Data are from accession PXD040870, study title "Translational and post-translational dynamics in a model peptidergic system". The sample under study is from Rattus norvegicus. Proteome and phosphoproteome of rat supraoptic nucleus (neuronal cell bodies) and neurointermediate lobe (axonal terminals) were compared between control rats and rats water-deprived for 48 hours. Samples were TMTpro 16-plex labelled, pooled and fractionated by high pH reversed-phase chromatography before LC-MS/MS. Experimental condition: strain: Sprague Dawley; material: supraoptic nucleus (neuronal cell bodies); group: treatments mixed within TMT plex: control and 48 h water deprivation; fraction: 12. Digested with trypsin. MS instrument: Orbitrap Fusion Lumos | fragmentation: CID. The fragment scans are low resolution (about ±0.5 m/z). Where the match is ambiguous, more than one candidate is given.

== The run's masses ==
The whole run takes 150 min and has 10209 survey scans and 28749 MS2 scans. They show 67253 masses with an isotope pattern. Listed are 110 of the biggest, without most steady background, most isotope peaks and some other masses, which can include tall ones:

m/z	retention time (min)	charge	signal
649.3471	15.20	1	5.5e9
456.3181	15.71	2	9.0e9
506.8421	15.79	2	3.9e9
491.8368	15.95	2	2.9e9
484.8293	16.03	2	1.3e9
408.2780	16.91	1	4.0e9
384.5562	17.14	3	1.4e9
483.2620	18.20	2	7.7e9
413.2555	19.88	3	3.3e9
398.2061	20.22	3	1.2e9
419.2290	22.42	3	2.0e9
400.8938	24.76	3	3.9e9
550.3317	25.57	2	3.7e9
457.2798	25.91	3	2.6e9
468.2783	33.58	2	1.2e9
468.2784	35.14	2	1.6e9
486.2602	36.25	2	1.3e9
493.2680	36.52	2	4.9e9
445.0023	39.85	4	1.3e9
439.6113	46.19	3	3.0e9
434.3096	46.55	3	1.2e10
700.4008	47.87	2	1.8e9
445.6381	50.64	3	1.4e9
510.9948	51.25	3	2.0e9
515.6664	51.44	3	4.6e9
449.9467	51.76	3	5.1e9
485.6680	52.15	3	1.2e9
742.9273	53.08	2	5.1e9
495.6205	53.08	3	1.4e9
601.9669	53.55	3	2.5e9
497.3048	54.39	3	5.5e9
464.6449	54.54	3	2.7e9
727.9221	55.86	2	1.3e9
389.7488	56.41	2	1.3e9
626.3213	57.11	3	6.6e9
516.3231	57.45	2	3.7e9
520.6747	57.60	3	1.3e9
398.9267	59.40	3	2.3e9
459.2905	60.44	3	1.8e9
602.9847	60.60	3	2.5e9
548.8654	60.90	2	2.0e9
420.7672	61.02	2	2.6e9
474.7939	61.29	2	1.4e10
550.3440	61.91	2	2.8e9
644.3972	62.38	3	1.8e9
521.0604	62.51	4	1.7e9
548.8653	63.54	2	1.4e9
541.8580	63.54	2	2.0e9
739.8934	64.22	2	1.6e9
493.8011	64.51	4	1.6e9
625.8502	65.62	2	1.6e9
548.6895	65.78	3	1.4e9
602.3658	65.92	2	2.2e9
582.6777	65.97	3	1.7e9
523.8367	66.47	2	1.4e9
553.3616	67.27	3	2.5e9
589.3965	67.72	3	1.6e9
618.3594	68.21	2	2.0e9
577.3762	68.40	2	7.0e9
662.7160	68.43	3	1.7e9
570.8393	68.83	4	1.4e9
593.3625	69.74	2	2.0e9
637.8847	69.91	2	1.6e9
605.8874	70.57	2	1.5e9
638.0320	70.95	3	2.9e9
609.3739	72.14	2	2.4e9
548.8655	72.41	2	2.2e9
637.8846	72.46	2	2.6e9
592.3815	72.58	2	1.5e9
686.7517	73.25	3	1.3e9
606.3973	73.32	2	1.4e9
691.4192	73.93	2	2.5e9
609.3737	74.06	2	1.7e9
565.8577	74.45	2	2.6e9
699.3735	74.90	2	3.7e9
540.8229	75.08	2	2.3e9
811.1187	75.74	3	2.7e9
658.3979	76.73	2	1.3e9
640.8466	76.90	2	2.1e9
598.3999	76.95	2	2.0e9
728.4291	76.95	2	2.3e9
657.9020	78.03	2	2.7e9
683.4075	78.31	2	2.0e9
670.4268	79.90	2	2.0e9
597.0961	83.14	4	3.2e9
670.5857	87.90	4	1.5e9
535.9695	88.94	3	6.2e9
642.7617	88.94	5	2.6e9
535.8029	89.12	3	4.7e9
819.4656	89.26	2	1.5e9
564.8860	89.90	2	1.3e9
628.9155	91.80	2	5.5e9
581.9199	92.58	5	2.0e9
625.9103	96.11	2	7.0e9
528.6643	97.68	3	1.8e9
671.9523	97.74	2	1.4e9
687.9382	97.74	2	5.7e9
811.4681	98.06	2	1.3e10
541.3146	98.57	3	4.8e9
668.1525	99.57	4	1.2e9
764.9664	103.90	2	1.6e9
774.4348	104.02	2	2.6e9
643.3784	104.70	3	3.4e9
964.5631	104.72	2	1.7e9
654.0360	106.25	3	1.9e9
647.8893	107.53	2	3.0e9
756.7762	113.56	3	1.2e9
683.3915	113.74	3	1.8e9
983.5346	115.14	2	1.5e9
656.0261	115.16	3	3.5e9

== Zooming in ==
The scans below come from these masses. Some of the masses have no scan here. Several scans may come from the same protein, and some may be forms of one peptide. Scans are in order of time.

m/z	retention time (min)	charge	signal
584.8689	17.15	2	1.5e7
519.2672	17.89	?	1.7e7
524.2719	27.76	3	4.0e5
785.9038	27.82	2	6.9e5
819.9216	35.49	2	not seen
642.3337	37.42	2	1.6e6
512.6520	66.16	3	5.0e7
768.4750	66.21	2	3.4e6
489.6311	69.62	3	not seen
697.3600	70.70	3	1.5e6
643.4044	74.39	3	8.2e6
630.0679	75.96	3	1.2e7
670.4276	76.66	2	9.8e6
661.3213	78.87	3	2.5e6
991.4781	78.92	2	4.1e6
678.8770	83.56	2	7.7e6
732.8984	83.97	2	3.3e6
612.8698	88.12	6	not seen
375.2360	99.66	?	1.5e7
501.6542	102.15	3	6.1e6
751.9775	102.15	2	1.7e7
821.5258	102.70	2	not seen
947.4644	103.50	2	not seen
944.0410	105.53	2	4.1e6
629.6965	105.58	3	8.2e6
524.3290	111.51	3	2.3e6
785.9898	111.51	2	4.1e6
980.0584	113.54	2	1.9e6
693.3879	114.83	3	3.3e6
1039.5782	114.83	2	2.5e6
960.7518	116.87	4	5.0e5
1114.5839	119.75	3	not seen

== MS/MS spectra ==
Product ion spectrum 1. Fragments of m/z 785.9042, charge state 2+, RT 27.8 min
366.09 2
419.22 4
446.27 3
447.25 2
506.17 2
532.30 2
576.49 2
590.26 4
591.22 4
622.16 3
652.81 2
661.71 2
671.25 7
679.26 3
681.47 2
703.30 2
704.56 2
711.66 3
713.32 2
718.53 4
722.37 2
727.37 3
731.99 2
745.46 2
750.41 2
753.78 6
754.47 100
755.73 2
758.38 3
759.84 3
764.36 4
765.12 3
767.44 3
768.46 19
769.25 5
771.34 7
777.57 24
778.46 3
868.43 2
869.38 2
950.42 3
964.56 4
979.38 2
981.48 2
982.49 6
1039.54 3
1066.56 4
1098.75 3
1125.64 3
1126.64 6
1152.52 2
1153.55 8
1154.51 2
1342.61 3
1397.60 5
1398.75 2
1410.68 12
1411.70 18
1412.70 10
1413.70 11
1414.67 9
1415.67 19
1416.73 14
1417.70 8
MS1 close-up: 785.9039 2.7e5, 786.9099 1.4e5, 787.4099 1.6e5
Rank 1: (+304.21)-NSSSSTIGSPSSR
Assignment confidence: 0.90
From: Vacuolar protein sorting 13 homolog D (Vps13d, A0A8I6GHP9)
Labelled peaks: [(446.27, "y4"), (590.26, "y6"), (1152.52, "y12"), (419.22, "b1"), (767.44, "b5"), (868.43, "b6"), (981.48, "b7"), (1125.64, "b9"), (750.41, "b5-NH3"), (964.56, "b7-NH3")]

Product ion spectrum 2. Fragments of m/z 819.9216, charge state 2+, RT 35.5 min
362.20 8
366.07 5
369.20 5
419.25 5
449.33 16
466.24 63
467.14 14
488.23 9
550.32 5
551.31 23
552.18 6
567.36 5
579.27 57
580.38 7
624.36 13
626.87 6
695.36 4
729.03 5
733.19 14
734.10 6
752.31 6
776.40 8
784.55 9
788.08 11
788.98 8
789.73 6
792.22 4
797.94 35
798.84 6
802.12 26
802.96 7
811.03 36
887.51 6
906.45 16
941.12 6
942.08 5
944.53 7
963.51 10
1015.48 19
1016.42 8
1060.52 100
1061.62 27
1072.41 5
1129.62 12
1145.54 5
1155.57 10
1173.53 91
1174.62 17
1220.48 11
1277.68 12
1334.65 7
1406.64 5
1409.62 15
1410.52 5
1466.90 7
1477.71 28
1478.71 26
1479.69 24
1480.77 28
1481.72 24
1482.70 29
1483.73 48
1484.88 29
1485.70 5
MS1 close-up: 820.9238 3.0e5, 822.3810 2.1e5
Rank 1: (+304.21)-GGC(+57.02)PGPGGAGTPPPR
Assignment confidence: 0.99
From: Phosphatidate cytidylyltransferase 1 (Cds1, O35052)
Labelled peaks: [(369.20, "y3"), (466.24, "y4"), (567.36, "y5"), (624.36, "y6"), (695.36, "y7"), (752.31, "y8"), (906.45, "y10"), (963.51, "y11"), (1060.52, "y12"), (1220.48, "y13"), (1277.68, "y14"), (362.20, "b1"), (419.25, "b2"), (579.27, "b3"), (733.19, "b5"), (887.51, "b7"), (944.53, "b8"), (1015.48, "b9"), (1072.41, "b10"), (1173.53, "b11"), (550.32, "y5-NH3"), (1155.57, "b11-H2O"), (551.31, "a3"), (1145.54, "a11"), (811.03, "prec-H2O²⁺"), (467.14, "y4 M+1"), (580.38, "b3 M+1"), (734.10, "b5 M+1"), (1016.42, "b9 M+1"), (1061.62, "y12 M+1"), (1174.62, "b11 M+1")]

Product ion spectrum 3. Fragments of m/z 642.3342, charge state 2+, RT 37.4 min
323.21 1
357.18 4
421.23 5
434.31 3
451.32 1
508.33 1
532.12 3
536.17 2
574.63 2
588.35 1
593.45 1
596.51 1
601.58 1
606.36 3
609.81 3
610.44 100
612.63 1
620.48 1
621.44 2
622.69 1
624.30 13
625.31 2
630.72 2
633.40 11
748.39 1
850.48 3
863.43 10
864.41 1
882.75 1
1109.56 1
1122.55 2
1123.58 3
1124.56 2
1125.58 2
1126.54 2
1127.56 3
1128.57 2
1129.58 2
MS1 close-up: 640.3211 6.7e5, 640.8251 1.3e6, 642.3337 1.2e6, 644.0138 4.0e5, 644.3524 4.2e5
Rank 1: (+304.21)-ENTVDM(+15.99)VR
Assignment confidence: 0.90
From: Eukaryotic translation initiation factor 4 gamma, 3 (Eif4g3, A0A8I6A378)
Labelled peaks: [(421.23, "y3"), (850.48, "y7"), (434.31, "b1"), (748.39, "b4"), (863.43, "b5"), (1109.56, "b7"), (633.40, "prec-H2O²⁺"), (864.41, "b5 M+1")]

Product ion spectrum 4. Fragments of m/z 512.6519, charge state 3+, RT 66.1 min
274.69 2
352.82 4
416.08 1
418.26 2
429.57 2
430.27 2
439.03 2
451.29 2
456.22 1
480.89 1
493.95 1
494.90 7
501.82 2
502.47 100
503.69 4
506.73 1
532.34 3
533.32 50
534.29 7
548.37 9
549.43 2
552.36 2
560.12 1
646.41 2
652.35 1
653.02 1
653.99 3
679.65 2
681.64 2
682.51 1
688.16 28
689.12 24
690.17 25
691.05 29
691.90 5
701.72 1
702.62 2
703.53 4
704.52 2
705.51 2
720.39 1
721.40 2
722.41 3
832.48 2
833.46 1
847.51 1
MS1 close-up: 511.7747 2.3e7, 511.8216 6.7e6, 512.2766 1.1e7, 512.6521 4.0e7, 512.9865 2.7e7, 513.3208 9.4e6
Rank 1: (+304.21)-LDLGERPK(+304.21)
Assignment confidence: 0.99
From: Cilia- and flagella-associated protein 418 (Cfap418, Q6AY71)
Labelled peaks: [(548.37, "y2"), (502.47, "y6²⁺"), (418.26, "b1"), (533.32, "b2"), (646.41, "b3"), (703.53, "b4"), (832.48, "b5"), (494.90, "b6²⁺"), (549.43, "y2 M+1")]

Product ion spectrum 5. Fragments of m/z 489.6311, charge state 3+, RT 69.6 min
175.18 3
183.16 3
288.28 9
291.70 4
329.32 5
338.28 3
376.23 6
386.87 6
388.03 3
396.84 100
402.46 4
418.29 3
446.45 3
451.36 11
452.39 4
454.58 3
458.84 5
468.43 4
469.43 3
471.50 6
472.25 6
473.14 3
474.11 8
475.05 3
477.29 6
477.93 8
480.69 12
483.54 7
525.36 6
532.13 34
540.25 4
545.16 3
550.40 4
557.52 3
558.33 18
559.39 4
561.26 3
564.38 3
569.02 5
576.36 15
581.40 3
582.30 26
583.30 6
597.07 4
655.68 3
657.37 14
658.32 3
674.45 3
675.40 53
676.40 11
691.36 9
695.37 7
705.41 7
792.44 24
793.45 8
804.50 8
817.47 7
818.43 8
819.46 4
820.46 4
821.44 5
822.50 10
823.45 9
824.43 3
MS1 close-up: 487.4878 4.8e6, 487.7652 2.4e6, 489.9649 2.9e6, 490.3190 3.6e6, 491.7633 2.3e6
Rank 1: (+304.21)-AISVPLGGHVGR
Assignment confidence: 0.99
From: Epithelial discoidin domain-containing receptor 1 (Ddr1, Q63474)
Labelled peaks: [(175.18, "y1"), (525.36, "y5"), (582.30, "y6"), (291.70, "y6²⁺"), (695.37, "y7"), (792.44, "y8"), (396.84, "y8²⁺"), (376.23, "b1"), (576.36, "b3"), (675.40, "b4"), (558.33, "b3-H2O"), (657.37, "b4-H2O"), (559.39, "b3-H2O M+1"), (583.30, "y6 M+1"), (658.32, "b4-H2O M+1"), (676.40, "b4 M+1"), (793.45, "y8 M+1")]

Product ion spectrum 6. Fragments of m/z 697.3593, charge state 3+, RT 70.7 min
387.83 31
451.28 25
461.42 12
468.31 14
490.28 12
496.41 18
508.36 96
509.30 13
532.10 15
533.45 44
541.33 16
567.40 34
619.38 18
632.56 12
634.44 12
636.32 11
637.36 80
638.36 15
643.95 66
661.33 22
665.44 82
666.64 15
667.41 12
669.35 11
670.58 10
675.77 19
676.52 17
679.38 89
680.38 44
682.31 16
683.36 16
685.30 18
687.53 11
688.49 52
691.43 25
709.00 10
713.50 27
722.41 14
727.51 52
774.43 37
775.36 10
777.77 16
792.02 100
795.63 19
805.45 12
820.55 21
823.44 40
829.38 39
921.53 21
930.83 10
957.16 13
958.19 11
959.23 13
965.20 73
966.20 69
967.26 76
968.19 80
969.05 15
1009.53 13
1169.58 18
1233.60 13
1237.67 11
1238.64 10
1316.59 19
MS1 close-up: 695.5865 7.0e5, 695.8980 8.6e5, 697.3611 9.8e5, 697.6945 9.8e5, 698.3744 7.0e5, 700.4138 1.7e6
Rank 1: (+304.21)-STTQTWC(+57.02)FHEGK(+304.21)
Assignment confidence: 0.99
From: Vacuolar protein sorting 13 homolog D (Vps13d, A0A8I6GHP9)
Labelled peaks: [(451.28, "y1"), (508.36, "y2"), (637.36, "y3"), (774.43, "y4"), (387.83, "y4²⁺"), (921.53, "y5"), (461.42, "y5²⁺"), (541.33, "y6²⁺"), (634.44, "y7²⁺"), (685.30, "y8²⁺"), (533.45, "y10³⁺"), (722.41, "b4"), (823.44, "b5"), (1009.53, "b6"), (1169.58, "b7"), (1316.59, "b8"), (727.51, "b9²⁺"), (792.02, "b10²⁺"), (820.55, "b11²⁺"), (490.28, "y2-H2O"), (619.38, "y3-H2O"), (805.45, "b5-H2O"), (496.41, "b6-H2O²⁺"), (691.43, "prec-H2O³⁺"), (509.30, "y2 M+1"), (638.36, "y3 M+1"), (775.36, "y4 M+1")]

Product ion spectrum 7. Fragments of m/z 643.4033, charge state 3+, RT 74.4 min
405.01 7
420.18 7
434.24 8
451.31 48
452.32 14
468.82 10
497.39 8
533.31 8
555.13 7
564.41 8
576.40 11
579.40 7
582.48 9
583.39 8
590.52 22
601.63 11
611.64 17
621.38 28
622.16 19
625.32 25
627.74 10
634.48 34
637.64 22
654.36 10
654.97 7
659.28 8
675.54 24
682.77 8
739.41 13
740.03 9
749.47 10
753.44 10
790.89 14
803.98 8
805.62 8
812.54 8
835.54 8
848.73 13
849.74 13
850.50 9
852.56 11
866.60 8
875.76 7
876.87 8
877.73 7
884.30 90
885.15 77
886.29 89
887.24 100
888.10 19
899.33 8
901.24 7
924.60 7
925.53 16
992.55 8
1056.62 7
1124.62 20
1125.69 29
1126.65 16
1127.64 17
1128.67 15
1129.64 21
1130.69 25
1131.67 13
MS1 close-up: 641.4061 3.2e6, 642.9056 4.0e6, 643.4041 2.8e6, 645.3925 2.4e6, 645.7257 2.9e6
Rank 1: (+304.21)-K(+304.21)AQGWQGLK(+304.21)
Assignment confidence: 0.90
From: Peptidyl-prolyl cis-trans isomerase D (Ppid, Q6DGG0)
Labelled peaks: [(451.31, "y1"), (564.41, "y2"), (621.38, "y3"), (749.47, "y4"), (992.55, "y6"), (405.01, "b2²⁺"), (590.52, "b5²⁺"), (654.36, "b6²⁺"), (682.77, "b7²⁺"), (739.41, "b8²⁺"), (434.24, "y1-NH3"), (637.64, "prec-H2O³⁺"), (452.32, "y1 M+1")]

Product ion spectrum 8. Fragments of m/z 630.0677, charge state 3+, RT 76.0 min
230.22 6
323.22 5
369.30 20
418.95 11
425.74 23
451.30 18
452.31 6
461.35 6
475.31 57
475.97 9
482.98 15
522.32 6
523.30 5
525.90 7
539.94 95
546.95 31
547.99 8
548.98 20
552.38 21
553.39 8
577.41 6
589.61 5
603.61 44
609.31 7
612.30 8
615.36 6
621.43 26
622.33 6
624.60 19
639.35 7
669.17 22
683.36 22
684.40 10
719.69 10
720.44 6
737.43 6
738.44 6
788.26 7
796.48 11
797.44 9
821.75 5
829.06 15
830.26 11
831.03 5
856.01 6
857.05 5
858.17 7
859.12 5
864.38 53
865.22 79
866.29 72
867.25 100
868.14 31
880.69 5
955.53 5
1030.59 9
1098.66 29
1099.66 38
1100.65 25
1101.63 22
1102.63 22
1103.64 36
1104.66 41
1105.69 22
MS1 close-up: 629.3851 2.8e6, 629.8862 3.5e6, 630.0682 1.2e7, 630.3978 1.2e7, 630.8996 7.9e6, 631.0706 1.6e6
Rank 1: (+304.21)-K(+304.21)VQQLMTK(+304.21)
Assignment confidence: 0.90
From: Eukaryotic translation initiation factor 4 gamma, 3 (Eif4g3, A0A8I6A378)
Labelled peaks: [(451.30, "y1"), (552.38, "y2"), (683.36, "y3"), (796.48, "y4"), (737.43, "b1"), (369.30, "b1²⁺"), (418.95, "b2²⁺"), (482.98, "b3²⁺"), (546.95, "b4²⁺"), (603.61, "b5²⁺"), (669.17, "b6²⁺"), (719.69, "b7²⁺"), (452.31, "y1 M+1"), (553.39, "y2 M+1"), (684.40, "y3 M+1")]

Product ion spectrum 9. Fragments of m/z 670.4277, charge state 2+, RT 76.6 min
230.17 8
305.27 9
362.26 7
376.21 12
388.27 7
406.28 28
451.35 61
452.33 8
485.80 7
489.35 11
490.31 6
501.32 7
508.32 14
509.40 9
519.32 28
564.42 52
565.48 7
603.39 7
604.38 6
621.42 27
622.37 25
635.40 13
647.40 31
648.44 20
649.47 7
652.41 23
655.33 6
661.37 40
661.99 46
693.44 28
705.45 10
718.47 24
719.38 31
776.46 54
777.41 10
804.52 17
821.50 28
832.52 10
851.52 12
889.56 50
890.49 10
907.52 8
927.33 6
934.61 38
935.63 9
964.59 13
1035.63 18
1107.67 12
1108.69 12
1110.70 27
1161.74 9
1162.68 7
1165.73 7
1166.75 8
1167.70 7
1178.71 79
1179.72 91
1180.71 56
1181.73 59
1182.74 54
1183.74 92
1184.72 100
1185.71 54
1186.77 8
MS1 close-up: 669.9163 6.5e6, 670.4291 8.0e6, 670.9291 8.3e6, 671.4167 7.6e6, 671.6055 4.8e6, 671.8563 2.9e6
Rank 1: (+304.21)-ALESALK(+304.21)
Assignment confidence: 0.45
Also possible: (+304.21)-ALTDALK(+304.21) 0.15; (+304.21)-TIGALEK(+304.21) 0.05; other 0.35
Labelled peaks for the first candidate: [(451.35, "y1"), (564.42, "y2"), (635.40, "y3"), (851.52, "y5"), (964.59, "y6"), (376.21, "b1"), (489.35, "b2"), (705.45, "b4"), (776.46, "b5"), (889.56, "b6"), (661.37, "prec-H2O²⁺"), (452.33, "y1 M+1"), (565.48, "y2 M+1"), (777.41, "b5 M+1"), (890.49, "b6 M+1")]

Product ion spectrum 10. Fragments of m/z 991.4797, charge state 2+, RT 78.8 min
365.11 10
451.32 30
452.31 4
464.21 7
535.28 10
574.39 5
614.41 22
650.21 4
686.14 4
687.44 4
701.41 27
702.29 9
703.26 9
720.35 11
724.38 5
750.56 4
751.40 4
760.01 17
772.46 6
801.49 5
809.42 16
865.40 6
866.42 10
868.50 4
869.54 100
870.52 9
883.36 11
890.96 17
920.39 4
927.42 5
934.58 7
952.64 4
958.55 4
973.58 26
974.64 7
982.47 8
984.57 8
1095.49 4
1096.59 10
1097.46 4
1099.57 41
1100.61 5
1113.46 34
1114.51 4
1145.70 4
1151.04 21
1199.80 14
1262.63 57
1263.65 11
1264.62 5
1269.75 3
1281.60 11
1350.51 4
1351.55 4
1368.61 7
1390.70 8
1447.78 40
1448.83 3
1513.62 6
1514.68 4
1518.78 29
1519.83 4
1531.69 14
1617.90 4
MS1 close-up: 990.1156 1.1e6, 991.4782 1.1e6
Rank 1: NSYVAGQYDDPASYK(+304.21)
Assignment confidence: 0.99
From: Glucose-6-phosphate 1-dehydrogenase (G6pdx, P05370)
Labelled peaks: [(451.32, "y1"), (614.41, "y2"), (701.41, "y3"), (772.46, "y4"), (869.54, "y5"), (984.57, "y6"), (1099.57, "y7"), (1262.63, "y8"), (1390.70, "y9"), (1447.78, "y10"), (724.38, "y10²⁺"), (1518.78, "y11"), (760.01, "y11²⁺"), (1617.90, "y12"), (809.42, "y12²⁺"), (890.96, "y13²⁺"), (934.58, "y14²⁺"), (365.11, "b3"), (464.21, "b4"), (535.28, "b5"), (720.35, "b7"), (883.36, "b8"), (1113.46, "b10"), (1281.60, "b12"), (1368.61, "b13"), (1531.69, "b14"), (574.39, "b6-H2O"), (703.26, "b7-NH3"), (865.40, "b8-H2O"), (866.42, "b8-NH3"), (1095.49, "b10-H2O"), (1350.51, "b13-H2O"), (1513.62, "b14-H2O"), (982.47, "prec-H2O²⁺"), (452.31, "y1 M+1"), (870.52, "y5 M+1"), (1100.61, "y7 M+1"), (1114.51, "b10 M+1"), (1263.65, "y8 M+1"), (1448.83, "y10 M+1"), (1519.83, "y11 M+1")]

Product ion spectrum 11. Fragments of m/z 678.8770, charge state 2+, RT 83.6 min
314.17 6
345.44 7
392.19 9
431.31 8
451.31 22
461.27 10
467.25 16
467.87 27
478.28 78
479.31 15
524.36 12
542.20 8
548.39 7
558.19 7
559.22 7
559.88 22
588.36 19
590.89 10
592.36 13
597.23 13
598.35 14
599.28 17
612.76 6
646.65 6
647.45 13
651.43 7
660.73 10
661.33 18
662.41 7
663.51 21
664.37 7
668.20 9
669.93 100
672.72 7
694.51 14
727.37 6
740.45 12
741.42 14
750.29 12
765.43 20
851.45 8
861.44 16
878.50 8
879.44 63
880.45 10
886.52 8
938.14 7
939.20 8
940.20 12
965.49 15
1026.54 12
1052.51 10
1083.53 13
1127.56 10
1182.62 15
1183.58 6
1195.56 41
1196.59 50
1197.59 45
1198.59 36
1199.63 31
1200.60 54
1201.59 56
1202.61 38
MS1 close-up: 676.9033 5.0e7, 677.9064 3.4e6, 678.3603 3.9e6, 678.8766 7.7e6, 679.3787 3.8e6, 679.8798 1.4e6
Rank 1: (+304.21)-SSIASEFGVR
Assignment confidence: 0.99
From: Protein disulfide-isomerase TMX3 (Tmx3, M0R402)
Labelled peaks: [(478.28, "y4"), (694.51, "y6"), (765.43, "y7"), (878.50, "y8"), (965.49, "y9"), (392.19, "b1"), (479.31, "b2"), (592.36, "b3"), (663.51, "b4"), (879.44, "b6"), (1026.54, "b7"), (1083.53, "b8"), (1182.62, "b9"), (314.17, "y3-NH3"), (451.31, "a2"), (851.45, "a6"), (461.27, "b2-H2O or y4-NH3"), (861.44, "b6-H2O or y8-NH3"), (669.93, "prec-H2O²⁺"), (664.37, "b4 M+1"), (880.45, "b6 M+1"), (1183.58, "b9 M+1")]

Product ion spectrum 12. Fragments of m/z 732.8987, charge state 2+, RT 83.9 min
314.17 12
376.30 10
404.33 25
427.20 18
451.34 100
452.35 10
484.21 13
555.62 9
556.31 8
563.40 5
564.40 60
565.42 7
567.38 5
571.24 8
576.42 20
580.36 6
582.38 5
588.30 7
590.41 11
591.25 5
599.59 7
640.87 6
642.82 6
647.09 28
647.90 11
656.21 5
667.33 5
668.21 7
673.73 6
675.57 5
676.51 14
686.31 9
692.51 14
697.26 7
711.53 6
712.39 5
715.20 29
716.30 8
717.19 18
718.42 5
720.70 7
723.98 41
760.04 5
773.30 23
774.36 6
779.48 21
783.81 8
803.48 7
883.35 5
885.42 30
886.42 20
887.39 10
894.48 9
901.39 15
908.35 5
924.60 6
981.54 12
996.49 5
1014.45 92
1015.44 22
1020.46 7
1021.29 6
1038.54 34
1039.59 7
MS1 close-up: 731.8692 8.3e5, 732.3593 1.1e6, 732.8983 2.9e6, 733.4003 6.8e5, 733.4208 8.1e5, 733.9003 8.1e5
Rank 1: (+42.01)-AAEIGSDSQLK(+304.21)
Assignment confidence: 0.99
From: Peptidylprolyl isomerase domain and WD repeat-containing protein 1 (Ppwd1, A6I5F6)
Labelled peaks: [(451.34, "y1"), (564.40, "y2"), (692.51, "y3"), (779.48, "y4"), (894.48, "y5"), (981.54, "y6"), (1038.54, "y7"), (576.42, "y8²⁺"), (640.87, "y9²⁺"), (676.51, "y10²⁺"), (314.17, "b3"), (427.20, "b4"), (484.21, "b5"), (571.24, "b6"), (686.31, "b7"), (773.30, "b8"), (901.39, "b9"), (1014.45, "b10"), (1020.46, "y7-H2O"), (668.21, "b7-H2O"), (883.35, "b9-H2O"), (996.49, "b10-H2O"), (723.98, "prec-H2O²⁺"), (452.35, "y1 M+1"), (565.42, "y2 M+1"), (774.36, "b8 M+1"), (1015.44, "b10 M+1"), (1039.59, "y7 M+1")]

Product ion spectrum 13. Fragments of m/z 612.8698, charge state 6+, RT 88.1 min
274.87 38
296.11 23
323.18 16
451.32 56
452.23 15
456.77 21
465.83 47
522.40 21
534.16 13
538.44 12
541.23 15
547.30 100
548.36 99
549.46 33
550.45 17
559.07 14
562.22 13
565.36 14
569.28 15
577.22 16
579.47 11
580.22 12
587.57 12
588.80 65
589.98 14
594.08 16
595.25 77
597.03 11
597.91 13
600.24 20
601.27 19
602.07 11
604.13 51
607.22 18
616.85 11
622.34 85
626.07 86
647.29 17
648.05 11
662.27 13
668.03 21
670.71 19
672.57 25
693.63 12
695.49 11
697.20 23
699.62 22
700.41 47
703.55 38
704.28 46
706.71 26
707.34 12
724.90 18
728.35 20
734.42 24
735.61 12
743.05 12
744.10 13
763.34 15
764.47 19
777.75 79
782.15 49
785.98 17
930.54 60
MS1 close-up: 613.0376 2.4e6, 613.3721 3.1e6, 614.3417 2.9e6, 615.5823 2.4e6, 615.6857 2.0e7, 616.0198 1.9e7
Rank 1: unknown

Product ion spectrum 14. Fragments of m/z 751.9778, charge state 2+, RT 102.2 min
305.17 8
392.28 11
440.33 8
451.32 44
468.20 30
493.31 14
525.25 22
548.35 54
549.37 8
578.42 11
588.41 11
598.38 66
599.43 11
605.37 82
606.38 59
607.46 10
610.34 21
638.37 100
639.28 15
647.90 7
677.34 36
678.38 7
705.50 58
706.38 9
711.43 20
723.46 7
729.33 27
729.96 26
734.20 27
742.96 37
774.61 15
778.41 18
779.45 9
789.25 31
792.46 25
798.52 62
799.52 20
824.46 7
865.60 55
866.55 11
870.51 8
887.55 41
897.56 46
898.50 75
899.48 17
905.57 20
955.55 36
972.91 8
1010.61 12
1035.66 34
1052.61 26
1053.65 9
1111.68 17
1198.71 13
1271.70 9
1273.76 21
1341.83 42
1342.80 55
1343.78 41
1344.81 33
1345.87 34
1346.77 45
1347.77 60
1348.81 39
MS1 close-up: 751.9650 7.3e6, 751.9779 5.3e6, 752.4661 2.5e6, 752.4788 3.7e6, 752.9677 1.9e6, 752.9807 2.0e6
Rank 1: (+304.21)-STIVSIFK(+304.21)
Assignment confidence: 0.99
From: Protein disulfide-isomerase TMX3 (Tmx3, M0R402)
Labelled peaks: [(451.32, "y1"), (598.38, "y2"), (711.43, "y3"), (798.52, "y4"), (897.56, "y5"), (1010.61, "y6"), (1111.68, "y7"), (392.28, "b1"), (493.31, "b2"), (705.50, "b4"), (792.46, "b5"), (905.57, "b6"), (1052.61, "b7"), (440.33, "y5-H2O²⁺"), (588.41, "b3-H2O"), (887.55, "b6-H2O"), (578.42, "a3"), (742.96, "prec-H2O²⁺"), (599.43, "y2 M+1"), (706.38, "b4 M+1"), (799.52, "y4 M+1"), (1053.65, "b7 M+1")]

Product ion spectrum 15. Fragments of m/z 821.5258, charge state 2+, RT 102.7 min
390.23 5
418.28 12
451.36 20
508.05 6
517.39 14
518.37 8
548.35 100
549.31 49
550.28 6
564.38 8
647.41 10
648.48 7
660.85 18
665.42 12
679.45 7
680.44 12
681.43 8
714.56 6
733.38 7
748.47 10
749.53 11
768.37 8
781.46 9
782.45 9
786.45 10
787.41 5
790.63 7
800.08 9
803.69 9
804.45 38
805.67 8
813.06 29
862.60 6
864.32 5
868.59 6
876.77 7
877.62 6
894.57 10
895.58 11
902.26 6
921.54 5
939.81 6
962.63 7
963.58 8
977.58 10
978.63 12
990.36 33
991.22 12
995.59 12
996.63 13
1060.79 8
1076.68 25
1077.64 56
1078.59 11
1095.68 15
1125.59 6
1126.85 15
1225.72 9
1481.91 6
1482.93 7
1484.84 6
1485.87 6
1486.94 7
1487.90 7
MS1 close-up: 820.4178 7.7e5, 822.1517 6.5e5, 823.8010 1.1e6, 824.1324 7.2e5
Rank 1: (+304.21)-LVYTLTVPK(+304.21)
Assignment confidence: 0.99
From: Platelet-derived growth factor receptor alpha (Pdgfra, P20786)
Labelled peaks: [(451.36, "y1"), (548.35, "y2"), (647.41, "y3"), (748.47, "y4"), (962.63, "y6"), (1125.59, "y7"), (418.28, "b1"), (517.39, "b2"), (680.44, "b3"), (781.46, "b4"), (894.57, "b5"), (995.59, "b6"), (977.58, "b6-H2O"), (1076.68, "b7-H2O"), (390.23, "a1"), (549.31, "y2 M+1")]

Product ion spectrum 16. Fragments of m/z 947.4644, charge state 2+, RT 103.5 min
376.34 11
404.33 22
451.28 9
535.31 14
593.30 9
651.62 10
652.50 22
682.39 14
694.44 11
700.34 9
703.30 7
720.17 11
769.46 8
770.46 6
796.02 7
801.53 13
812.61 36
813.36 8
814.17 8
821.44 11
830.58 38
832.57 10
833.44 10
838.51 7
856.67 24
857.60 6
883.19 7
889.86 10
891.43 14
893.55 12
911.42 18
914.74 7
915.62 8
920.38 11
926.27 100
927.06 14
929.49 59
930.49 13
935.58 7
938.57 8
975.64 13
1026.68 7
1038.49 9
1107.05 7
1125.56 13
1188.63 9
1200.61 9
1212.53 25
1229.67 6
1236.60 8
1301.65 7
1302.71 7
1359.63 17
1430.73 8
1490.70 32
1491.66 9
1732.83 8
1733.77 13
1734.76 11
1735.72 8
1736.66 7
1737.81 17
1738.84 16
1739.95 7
Rank 1: (+304.21)-VMFSSFGQIEEC(+57.02)R
Assignment confidence: 0.99
From: CUGBP Elav-like family member 1 (Celf1, Q4QQT3)
Labelled peaks: [(593.30, "y4"), (891.43, "y7"), (1038.49, "y8"), (1125.56, "y9"), (1212.53, "y10"), (1359.63, "y11"), (1490.70, "y12"), (404.33, "b1"), (535.31, "b2"), (682.39, "b3"), (769.46, "b4"), (856.67, "b5"), (1188.63, "b8"), (1301.65, "b9"), (1430.73, "b10"), (838.51, "b5-H2O"), (376.34, "a1"), (938.57, "prec-H2O²⁺"), (857.60, "b5 M+1"), (1302.71, "b9 M+1"), (1491.66, "y12 M+1")]

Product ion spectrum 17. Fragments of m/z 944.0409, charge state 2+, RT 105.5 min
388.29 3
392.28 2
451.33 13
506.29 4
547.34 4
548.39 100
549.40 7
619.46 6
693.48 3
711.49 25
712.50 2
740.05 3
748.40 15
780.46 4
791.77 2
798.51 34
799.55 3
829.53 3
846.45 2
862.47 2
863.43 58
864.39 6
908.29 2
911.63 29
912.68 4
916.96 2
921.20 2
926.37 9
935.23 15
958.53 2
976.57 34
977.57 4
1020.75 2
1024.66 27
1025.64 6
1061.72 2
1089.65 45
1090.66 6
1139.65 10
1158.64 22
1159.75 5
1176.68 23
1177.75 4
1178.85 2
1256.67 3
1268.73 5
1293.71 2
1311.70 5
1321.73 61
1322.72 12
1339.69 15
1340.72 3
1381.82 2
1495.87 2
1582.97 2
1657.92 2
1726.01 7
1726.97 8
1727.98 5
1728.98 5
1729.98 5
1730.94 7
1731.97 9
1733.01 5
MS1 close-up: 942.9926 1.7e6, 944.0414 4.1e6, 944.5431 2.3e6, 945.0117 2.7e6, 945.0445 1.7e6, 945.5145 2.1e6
Rank 1: (+304.21)-SNLEDILSYPK(+304.21)
Assignment confidence: 0.99
From: Plasma protease C1 inhibitor (Serping1, Q6P734)
Labelled peaks: [(451.33, "y1"), (548.39, "y2"), (711.49, "y3"), (798.51, "y4"), (911.63, "y5"), (1024.66, "y6"), (1139.65, "y7"), (1268.73, "y8"), (1381.82, "y9"), (1495.87, "y10"), (392.28, "b1"), (506.29, "b2"), (619.46, "b3"), (748.40, "b4"), (863.43, "b5"), (976.57, "b6"), (1089.65, "b7"), (1176.68, "b8"), (1339.69, "b9"), (693.48, "y3-H2O"), (780.46, "y4-H2O"), (846.45, "b5-NH3"), (958.53, "b6-H2O"), (1158.64, "b8-H2O"), (1321.73, "b9-H2O"), (1061.72, "a7"), (1311.70, "a9"), (935.23, "prec-H2O²⁺"), (549.40, "y2 M+1"), (712.50, "y3 M+1"), (799.55, "y4 M+1"), (864.39, "b5 M+1"), (912.68, "y5 M+1"), (977.57, "b6 M+1"), (1025.64, "y6 M+1"), (1090.66, "b7 M+1"), (1177.75, "b8 M+1"), (1340.72, "b9 M+1")]

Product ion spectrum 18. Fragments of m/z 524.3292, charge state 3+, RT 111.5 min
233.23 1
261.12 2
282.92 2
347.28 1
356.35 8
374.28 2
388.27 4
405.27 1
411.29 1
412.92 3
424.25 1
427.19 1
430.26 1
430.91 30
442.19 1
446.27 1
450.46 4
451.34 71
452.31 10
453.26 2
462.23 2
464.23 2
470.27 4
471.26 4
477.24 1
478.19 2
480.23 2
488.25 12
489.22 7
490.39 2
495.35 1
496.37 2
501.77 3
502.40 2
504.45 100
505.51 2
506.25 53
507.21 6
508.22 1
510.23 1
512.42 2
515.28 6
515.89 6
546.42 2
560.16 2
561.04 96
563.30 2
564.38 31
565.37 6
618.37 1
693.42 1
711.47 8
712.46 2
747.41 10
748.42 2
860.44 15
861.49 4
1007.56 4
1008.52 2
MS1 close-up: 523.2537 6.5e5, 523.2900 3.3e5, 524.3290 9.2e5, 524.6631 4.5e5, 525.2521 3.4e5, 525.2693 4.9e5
Rank 1: (+304.21)-EAIEIFLK(+304.21)
Assignment confidence: 0.99
From: Guanylate-binding protein 2 (Gbp2, Q63663)
Labelled peaks: [(451.34, "y1"), (564.38, "y2"), (711.47, "y3"), (356.35, "y3²⁺"), (412.92, "y4²⁺"), (747.41, "b4"), (374.28, "b4²⁺"), (860.44, "b5"), (430.91, "b5²⁺"), (1007.56, "b6"), (504.45, "b6²⁺"), (561.04, "b7²⁺"), (546.42, "y2-H2O"), (488.25, "b2-NH3"), (452.31, "y1 M+1"), (565.37, "y2 M+1"), (712.46, "y3 M+1"), (748.42, "b4 M+1"), (861.49, "b5 M+1"), (1008.52, "b6 M+1")]

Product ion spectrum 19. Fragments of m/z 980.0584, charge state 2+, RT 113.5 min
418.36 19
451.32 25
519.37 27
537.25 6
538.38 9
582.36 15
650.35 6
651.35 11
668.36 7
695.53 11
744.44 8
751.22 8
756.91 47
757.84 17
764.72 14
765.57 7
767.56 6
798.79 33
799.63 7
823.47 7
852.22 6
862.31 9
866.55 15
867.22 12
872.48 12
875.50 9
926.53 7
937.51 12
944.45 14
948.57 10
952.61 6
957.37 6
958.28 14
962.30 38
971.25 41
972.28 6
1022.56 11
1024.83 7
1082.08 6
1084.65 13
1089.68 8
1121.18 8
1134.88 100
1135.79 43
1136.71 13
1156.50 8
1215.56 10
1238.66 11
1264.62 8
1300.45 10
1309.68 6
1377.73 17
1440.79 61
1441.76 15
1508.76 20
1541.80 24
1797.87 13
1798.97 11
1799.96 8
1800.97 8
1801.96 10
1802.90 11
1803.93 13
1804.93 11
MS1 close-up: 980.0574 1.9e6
Rank 1: (+304.21)-LTPQMFNQLMK(+304.21)
Assignment confidence: 0.99
From: Eukaryotic translation initiation factor 4 gamma, 3 (Eif4g3, A0A8I6A378)
Labelled peaks: [(451.32, "y1"), (582.36, "y2"), (695.53, "y3"), (823.47, "y4"), (937.51, "y5"), (1084.65, "y6"), (1215.56, "y7"), (1440.79, "y9"), (1541.80, "y10"), (418.36, "b1"), (519.37, "b2"), (744.44, "b4"), (875.50, "b5"), (1022.56, "b6"), (1264.62, "b8"), (1377.73, "b9"), (1508.76, "b10"), (971.25, "prec-H2O²⁺"), (1441.76, "y9 M+1")]

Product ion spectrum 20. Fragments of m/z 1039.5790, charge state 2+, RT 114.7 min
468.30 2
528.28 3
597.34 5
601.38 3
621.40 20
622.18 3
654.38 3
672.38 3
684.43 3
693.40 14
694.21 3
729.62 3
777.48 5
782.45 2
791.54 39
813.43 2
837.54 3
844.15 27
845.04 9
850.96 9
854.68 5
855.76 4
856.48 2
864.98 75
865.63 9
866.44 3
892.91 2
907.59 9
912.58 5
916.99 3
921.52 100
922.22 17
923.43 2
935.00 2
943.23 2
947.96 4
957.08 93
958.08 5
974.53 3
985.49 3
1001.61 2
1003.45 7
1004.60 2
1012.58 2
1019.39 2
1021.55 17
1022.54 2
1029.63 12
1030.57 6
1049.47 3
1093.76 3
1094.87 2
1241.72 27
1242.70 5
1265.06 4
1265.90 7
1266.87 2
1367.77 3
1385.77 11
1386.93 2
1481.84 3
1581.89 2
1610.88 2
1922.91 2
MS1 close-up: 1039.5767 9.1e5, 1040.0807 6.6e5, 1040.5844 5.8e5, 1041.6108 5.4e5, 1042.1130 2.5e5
Rank 1: (+304.21)-YEK(+304.21)PDGSPVFIAF
Assignment confidence: 0.99
From: CD166 antigen (Alcam, O35112)
Labelled peaks: [(693.40, "y6"), (837.54, "y8"), (1049.47, "y10"), (1481.84, "y11"), (1610.88, "y12"), (468.30, "b1"), (597.34, "b2"), (1029.63, "b3"), (1241.72, "b5"), (1385.77, "b7"), (1581.89, "b9"), (791.54, "b9²⁺"), (864.98, "b10²⁺"), (921.52, "b11²⁺"), (957.08, "b12²⁺"), (1012.58, "b3-NH3"), (1367.77, "b7-H2O"), (1001.61, "a3"), (694.21, "y6 M+1"), (1242.70, "b5 M+1"), (1386.93, "b7 M+1")]

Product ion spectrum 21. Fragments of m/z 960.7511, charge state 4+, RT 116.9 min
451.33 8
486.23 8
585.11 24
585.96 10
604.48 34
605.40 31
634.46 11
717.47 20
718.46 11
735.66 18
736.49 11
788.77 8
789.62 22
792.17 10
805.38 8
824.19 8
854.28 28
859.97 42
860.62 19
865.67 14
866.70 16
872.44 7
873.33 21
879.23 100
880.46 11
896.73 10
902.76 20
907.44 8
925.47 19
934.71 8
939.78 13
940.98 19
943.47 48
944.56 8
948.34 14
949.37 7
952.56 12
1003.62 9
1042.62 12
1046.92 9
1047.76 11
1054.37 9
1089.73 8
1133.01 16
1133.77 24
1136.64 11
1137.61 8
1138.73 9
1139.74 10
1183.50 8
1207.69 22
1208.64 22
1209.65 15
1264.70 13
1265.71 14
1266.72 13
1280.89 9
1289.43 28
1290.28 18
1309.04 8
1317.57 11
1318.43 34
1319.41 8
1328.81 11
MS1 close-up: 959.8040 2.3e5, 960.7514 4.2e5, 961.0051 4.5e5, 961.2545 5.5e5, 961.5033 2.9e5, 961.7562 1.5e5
Rank 1: (+304.21)-EGLLSM(+15.99)ANAGPNTN(+0.98)GSQFFITTVPTPHLDGK(+304.21)
Assignment confidence: 0.75
Also possible: (+304.21)-EGLLSM(+15.99)ANAGPNTNGSQ(+0.98)FFITTVPTPHLDGK(+304.21) 0.10; (+304.21)-EGLLSM(+15.99)AN(+0.98)AGPNTNGSQFFITTVPTPHLDGK(+304.21) 0.05
From: Peptidyl-prolyl cis-trans isomerase D (Ppid, Q6DGG0)
Labelled peaks for the first candidate: [(451.33, "y1"), (585.11, "y8²⁺"), (634.46, "y9²⁺"), (735.66, "y11²⁺"), (792.17, "y12²⁺"), (1133.01, "y18²⁺"), (1183.50, "y19²⁺"), (1317.57, "y22²⁺"), (604.48, "b3"), (717.47, "b4"), (1136.64, "b8"), (1207.69, "b9"), (1264.70, "b10"), (952.56, "y6-H2O"), (1046.92, "y16²⁺ or b18-H2O²⁺"), (718.46, "b4 M+1"), (1137.61, "b8 M+1")]

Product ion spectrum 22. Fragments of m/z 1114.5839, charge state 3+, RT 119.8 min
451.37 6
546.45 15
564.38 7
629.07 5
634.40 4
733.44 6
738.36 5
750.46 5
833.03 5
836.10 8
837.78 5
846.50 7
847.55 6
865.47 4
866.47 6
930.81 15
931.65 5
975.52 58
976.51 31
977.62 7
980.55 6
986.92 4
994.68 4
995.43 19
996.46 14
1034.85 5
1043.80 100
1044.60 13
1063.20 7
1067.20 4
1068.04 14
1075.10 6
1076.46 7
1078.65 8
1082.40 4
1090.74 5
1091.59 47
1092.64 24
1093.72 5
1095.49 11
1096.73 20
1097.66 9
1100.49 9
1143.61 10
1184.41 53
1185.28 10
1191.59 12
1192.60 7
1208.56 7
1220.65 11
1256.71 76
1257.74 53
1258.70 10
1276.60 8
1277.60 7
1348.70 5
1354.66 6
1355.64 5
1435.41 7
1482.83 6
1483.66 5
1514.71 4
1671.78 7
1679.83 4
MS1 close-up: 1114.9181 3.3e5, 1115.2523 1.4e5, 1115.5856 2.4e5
Rank 1: (+304.21)-AVEELEPAIPEPVWEGAEPEEGDIK(+304.21)
Assignment confidence: 0.99
From: KN motif and ankyrin repeat domains 4 (Kank4, D4A6X3)
Labelled peaks: [(451.37, "y1"), (564.38, "y2"), (865.47, "y5"), (994.68, "y6"), (1091.59, "y7"), (1220.65, "y8"), (1348.70, "y10"), (930.81, "y14²⁺"), (995.43, "y15²⁺"), (1043.80, "y16²⁺"), (1100.49, "y17²⁺"), (1184.41, "y19²⁺"), (733.44, "b4"), (846.50, "b5"), (975.52, "b6"), (1143.61, "b8"), (1256.71, "b9"), (1482.83, "b11"), (546.45, "y7²⁺ or y2-H2O"), (976.51, "b6 M+1"), (1092.64, "y7 M+1"), (1257.74, "b9 M+1")]

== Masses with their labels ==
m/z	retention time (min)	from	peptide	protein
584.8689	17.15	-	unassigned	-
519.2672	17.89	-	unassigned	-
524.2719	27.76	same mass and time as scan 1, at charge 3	(+304.21)-NSSSSTIGSPSSR	Vps13d
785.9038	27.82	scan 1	(+304.21)-NSSSSTIGSPSSR	Vps13d
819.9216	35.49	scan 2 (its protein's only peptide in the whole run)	(+304.21)-GGC(+57.02)PGPGGAGTPPPR	Cds1 (rests on one peptide)
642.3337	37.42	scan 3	(+304.21)-ENTVDM(+15.99)VR	Eif4g3
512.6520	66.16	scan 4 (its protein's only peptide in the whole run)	(+304.21)-LDLGERPK(+304.21)	Cfap418 (rests on one peptide)
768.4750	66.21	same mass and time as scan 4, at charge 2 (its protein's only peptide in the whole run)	(+304.21)-LDLGERPK(+304.21)	Cfap418 (rests on one peptide)
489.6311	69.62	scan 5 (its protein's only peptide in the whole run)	(+304.21)-AISVPLGGHVGR	Ddr1 (rests on one peptide)
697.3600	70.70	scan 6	(+304.21)-STTQTWC(+57.02)FHEGK(+304.21)	Vps13d
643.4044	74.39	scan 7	(+304.21)-K(+304.21)AQGWQGLK(+304.21)	Ppid
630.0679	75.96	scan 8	(+304.21)-K(+304.21)VQQLMTK(+304.21)	Eif4g3
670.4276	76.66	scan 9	(+304.21)-ALESALK(+304.21) (only a guess)	-
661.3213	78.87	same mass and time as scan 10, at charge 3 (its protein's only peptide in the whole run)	NSYVAGQYDDPASYK(+304.21)	G6pdx (rests on one peptide)
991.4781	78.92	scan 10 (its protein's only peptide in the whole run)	NSYVAGQYDDPASYK(+304.21)	G6pdx (rests on one peptide)
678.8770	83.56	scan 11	(+304.21)-SSIASEFGVR	Tmx3
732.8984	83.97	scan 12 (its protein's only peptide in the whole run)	(+42.01)-AAEIGSDSQLK(+304.21)	Ppwd1 (rests on one peptide)
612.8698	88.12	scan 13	unassigned	-
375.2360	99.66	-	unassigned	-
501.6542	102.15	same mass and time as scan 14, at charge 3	(+304.21)-STIVSIFK(+304.21)	Tmx3
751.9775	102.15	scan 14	(+304.21)-STIVSIFK(+304.21)	Tmx3
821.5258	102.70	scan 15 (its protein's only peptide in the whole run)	(+304.21)-LVYTLTVPK(+304.21)	Pdgfra (rests on one peptide)
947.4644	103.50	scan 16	(+304.21)-VMFSSFGQIEEC(+57.02)R	Celf1
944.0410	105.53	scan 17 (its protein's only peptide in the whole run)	(+304.21)-SNLEDILSYPK(+304.21)	Serping1 (rests on one peptide)
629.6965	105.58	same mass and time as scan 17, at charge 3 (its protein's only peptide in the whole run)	(+304.21)-SNLEDILSYPK(+304.21)	Serping1 (rests on one peptide)
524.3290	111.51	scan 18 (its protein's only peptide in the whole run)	(+304.21)-EAIEIFLK(+304.21)	Gbp2 (rests on one peptide)
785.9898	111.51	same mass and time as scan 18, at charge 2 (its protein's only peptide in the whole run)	(+304.21)-EAIEIFLK(+304.21)	Gbp2 (rests on one peptide)
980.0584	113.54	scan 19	(+304.21)-LTPQMFNQLMK(+304.21)	Eif4g3
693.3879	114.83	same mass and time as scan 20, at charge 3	(+304.21)-YEK(+304.21)PDGSPVFIAF	Alcam
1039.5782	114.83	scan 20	(+304.21)-YEK(+304.21)PDGSPVFIAF	Alcam
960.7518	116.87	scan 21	(+304.21)-EGLLSM(+15.99)ANAGPNTN(+0.98)GSQFFITTVPTPHLDGK(+304.21) (site uncertain)	Ppid
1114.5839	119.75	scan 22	(+304.21)-AVEELEPAIPEPVWEGAEPEEGDIK(+304.21)	Kank4

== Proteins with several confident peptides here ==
- Scans 1 and 6: 2 peptides of Vacuolar protein sorting 13 homolog D (Vps13d, A0A8I6GHP9). These scans cover residues 3003-3015 and 3709-3720 of its 4390 residues.
- Scans 3, 8 and 19: 3 peptides of Eukaryotic translation initiation factor 4 gamma, 3 (Eif4g3, A0A8I6A378). These scans cover residues 557-564, 950-960 and 1198-1205 of its 1769 residues.
- Scans 7 and 21: 2 peptides of Peptidyl-prolyl cis-trans isomerase D (Ppid, Q6DGG0). These scans cover residues 115-145 and 313-321 of its 370 residues.
- Scans 11 and 14: 2 peptides of Protein disulfide-isomerase TMX3 (Tmx3, M0R402). These scans cover residues 105-114 and 382-389 of its 470 residues.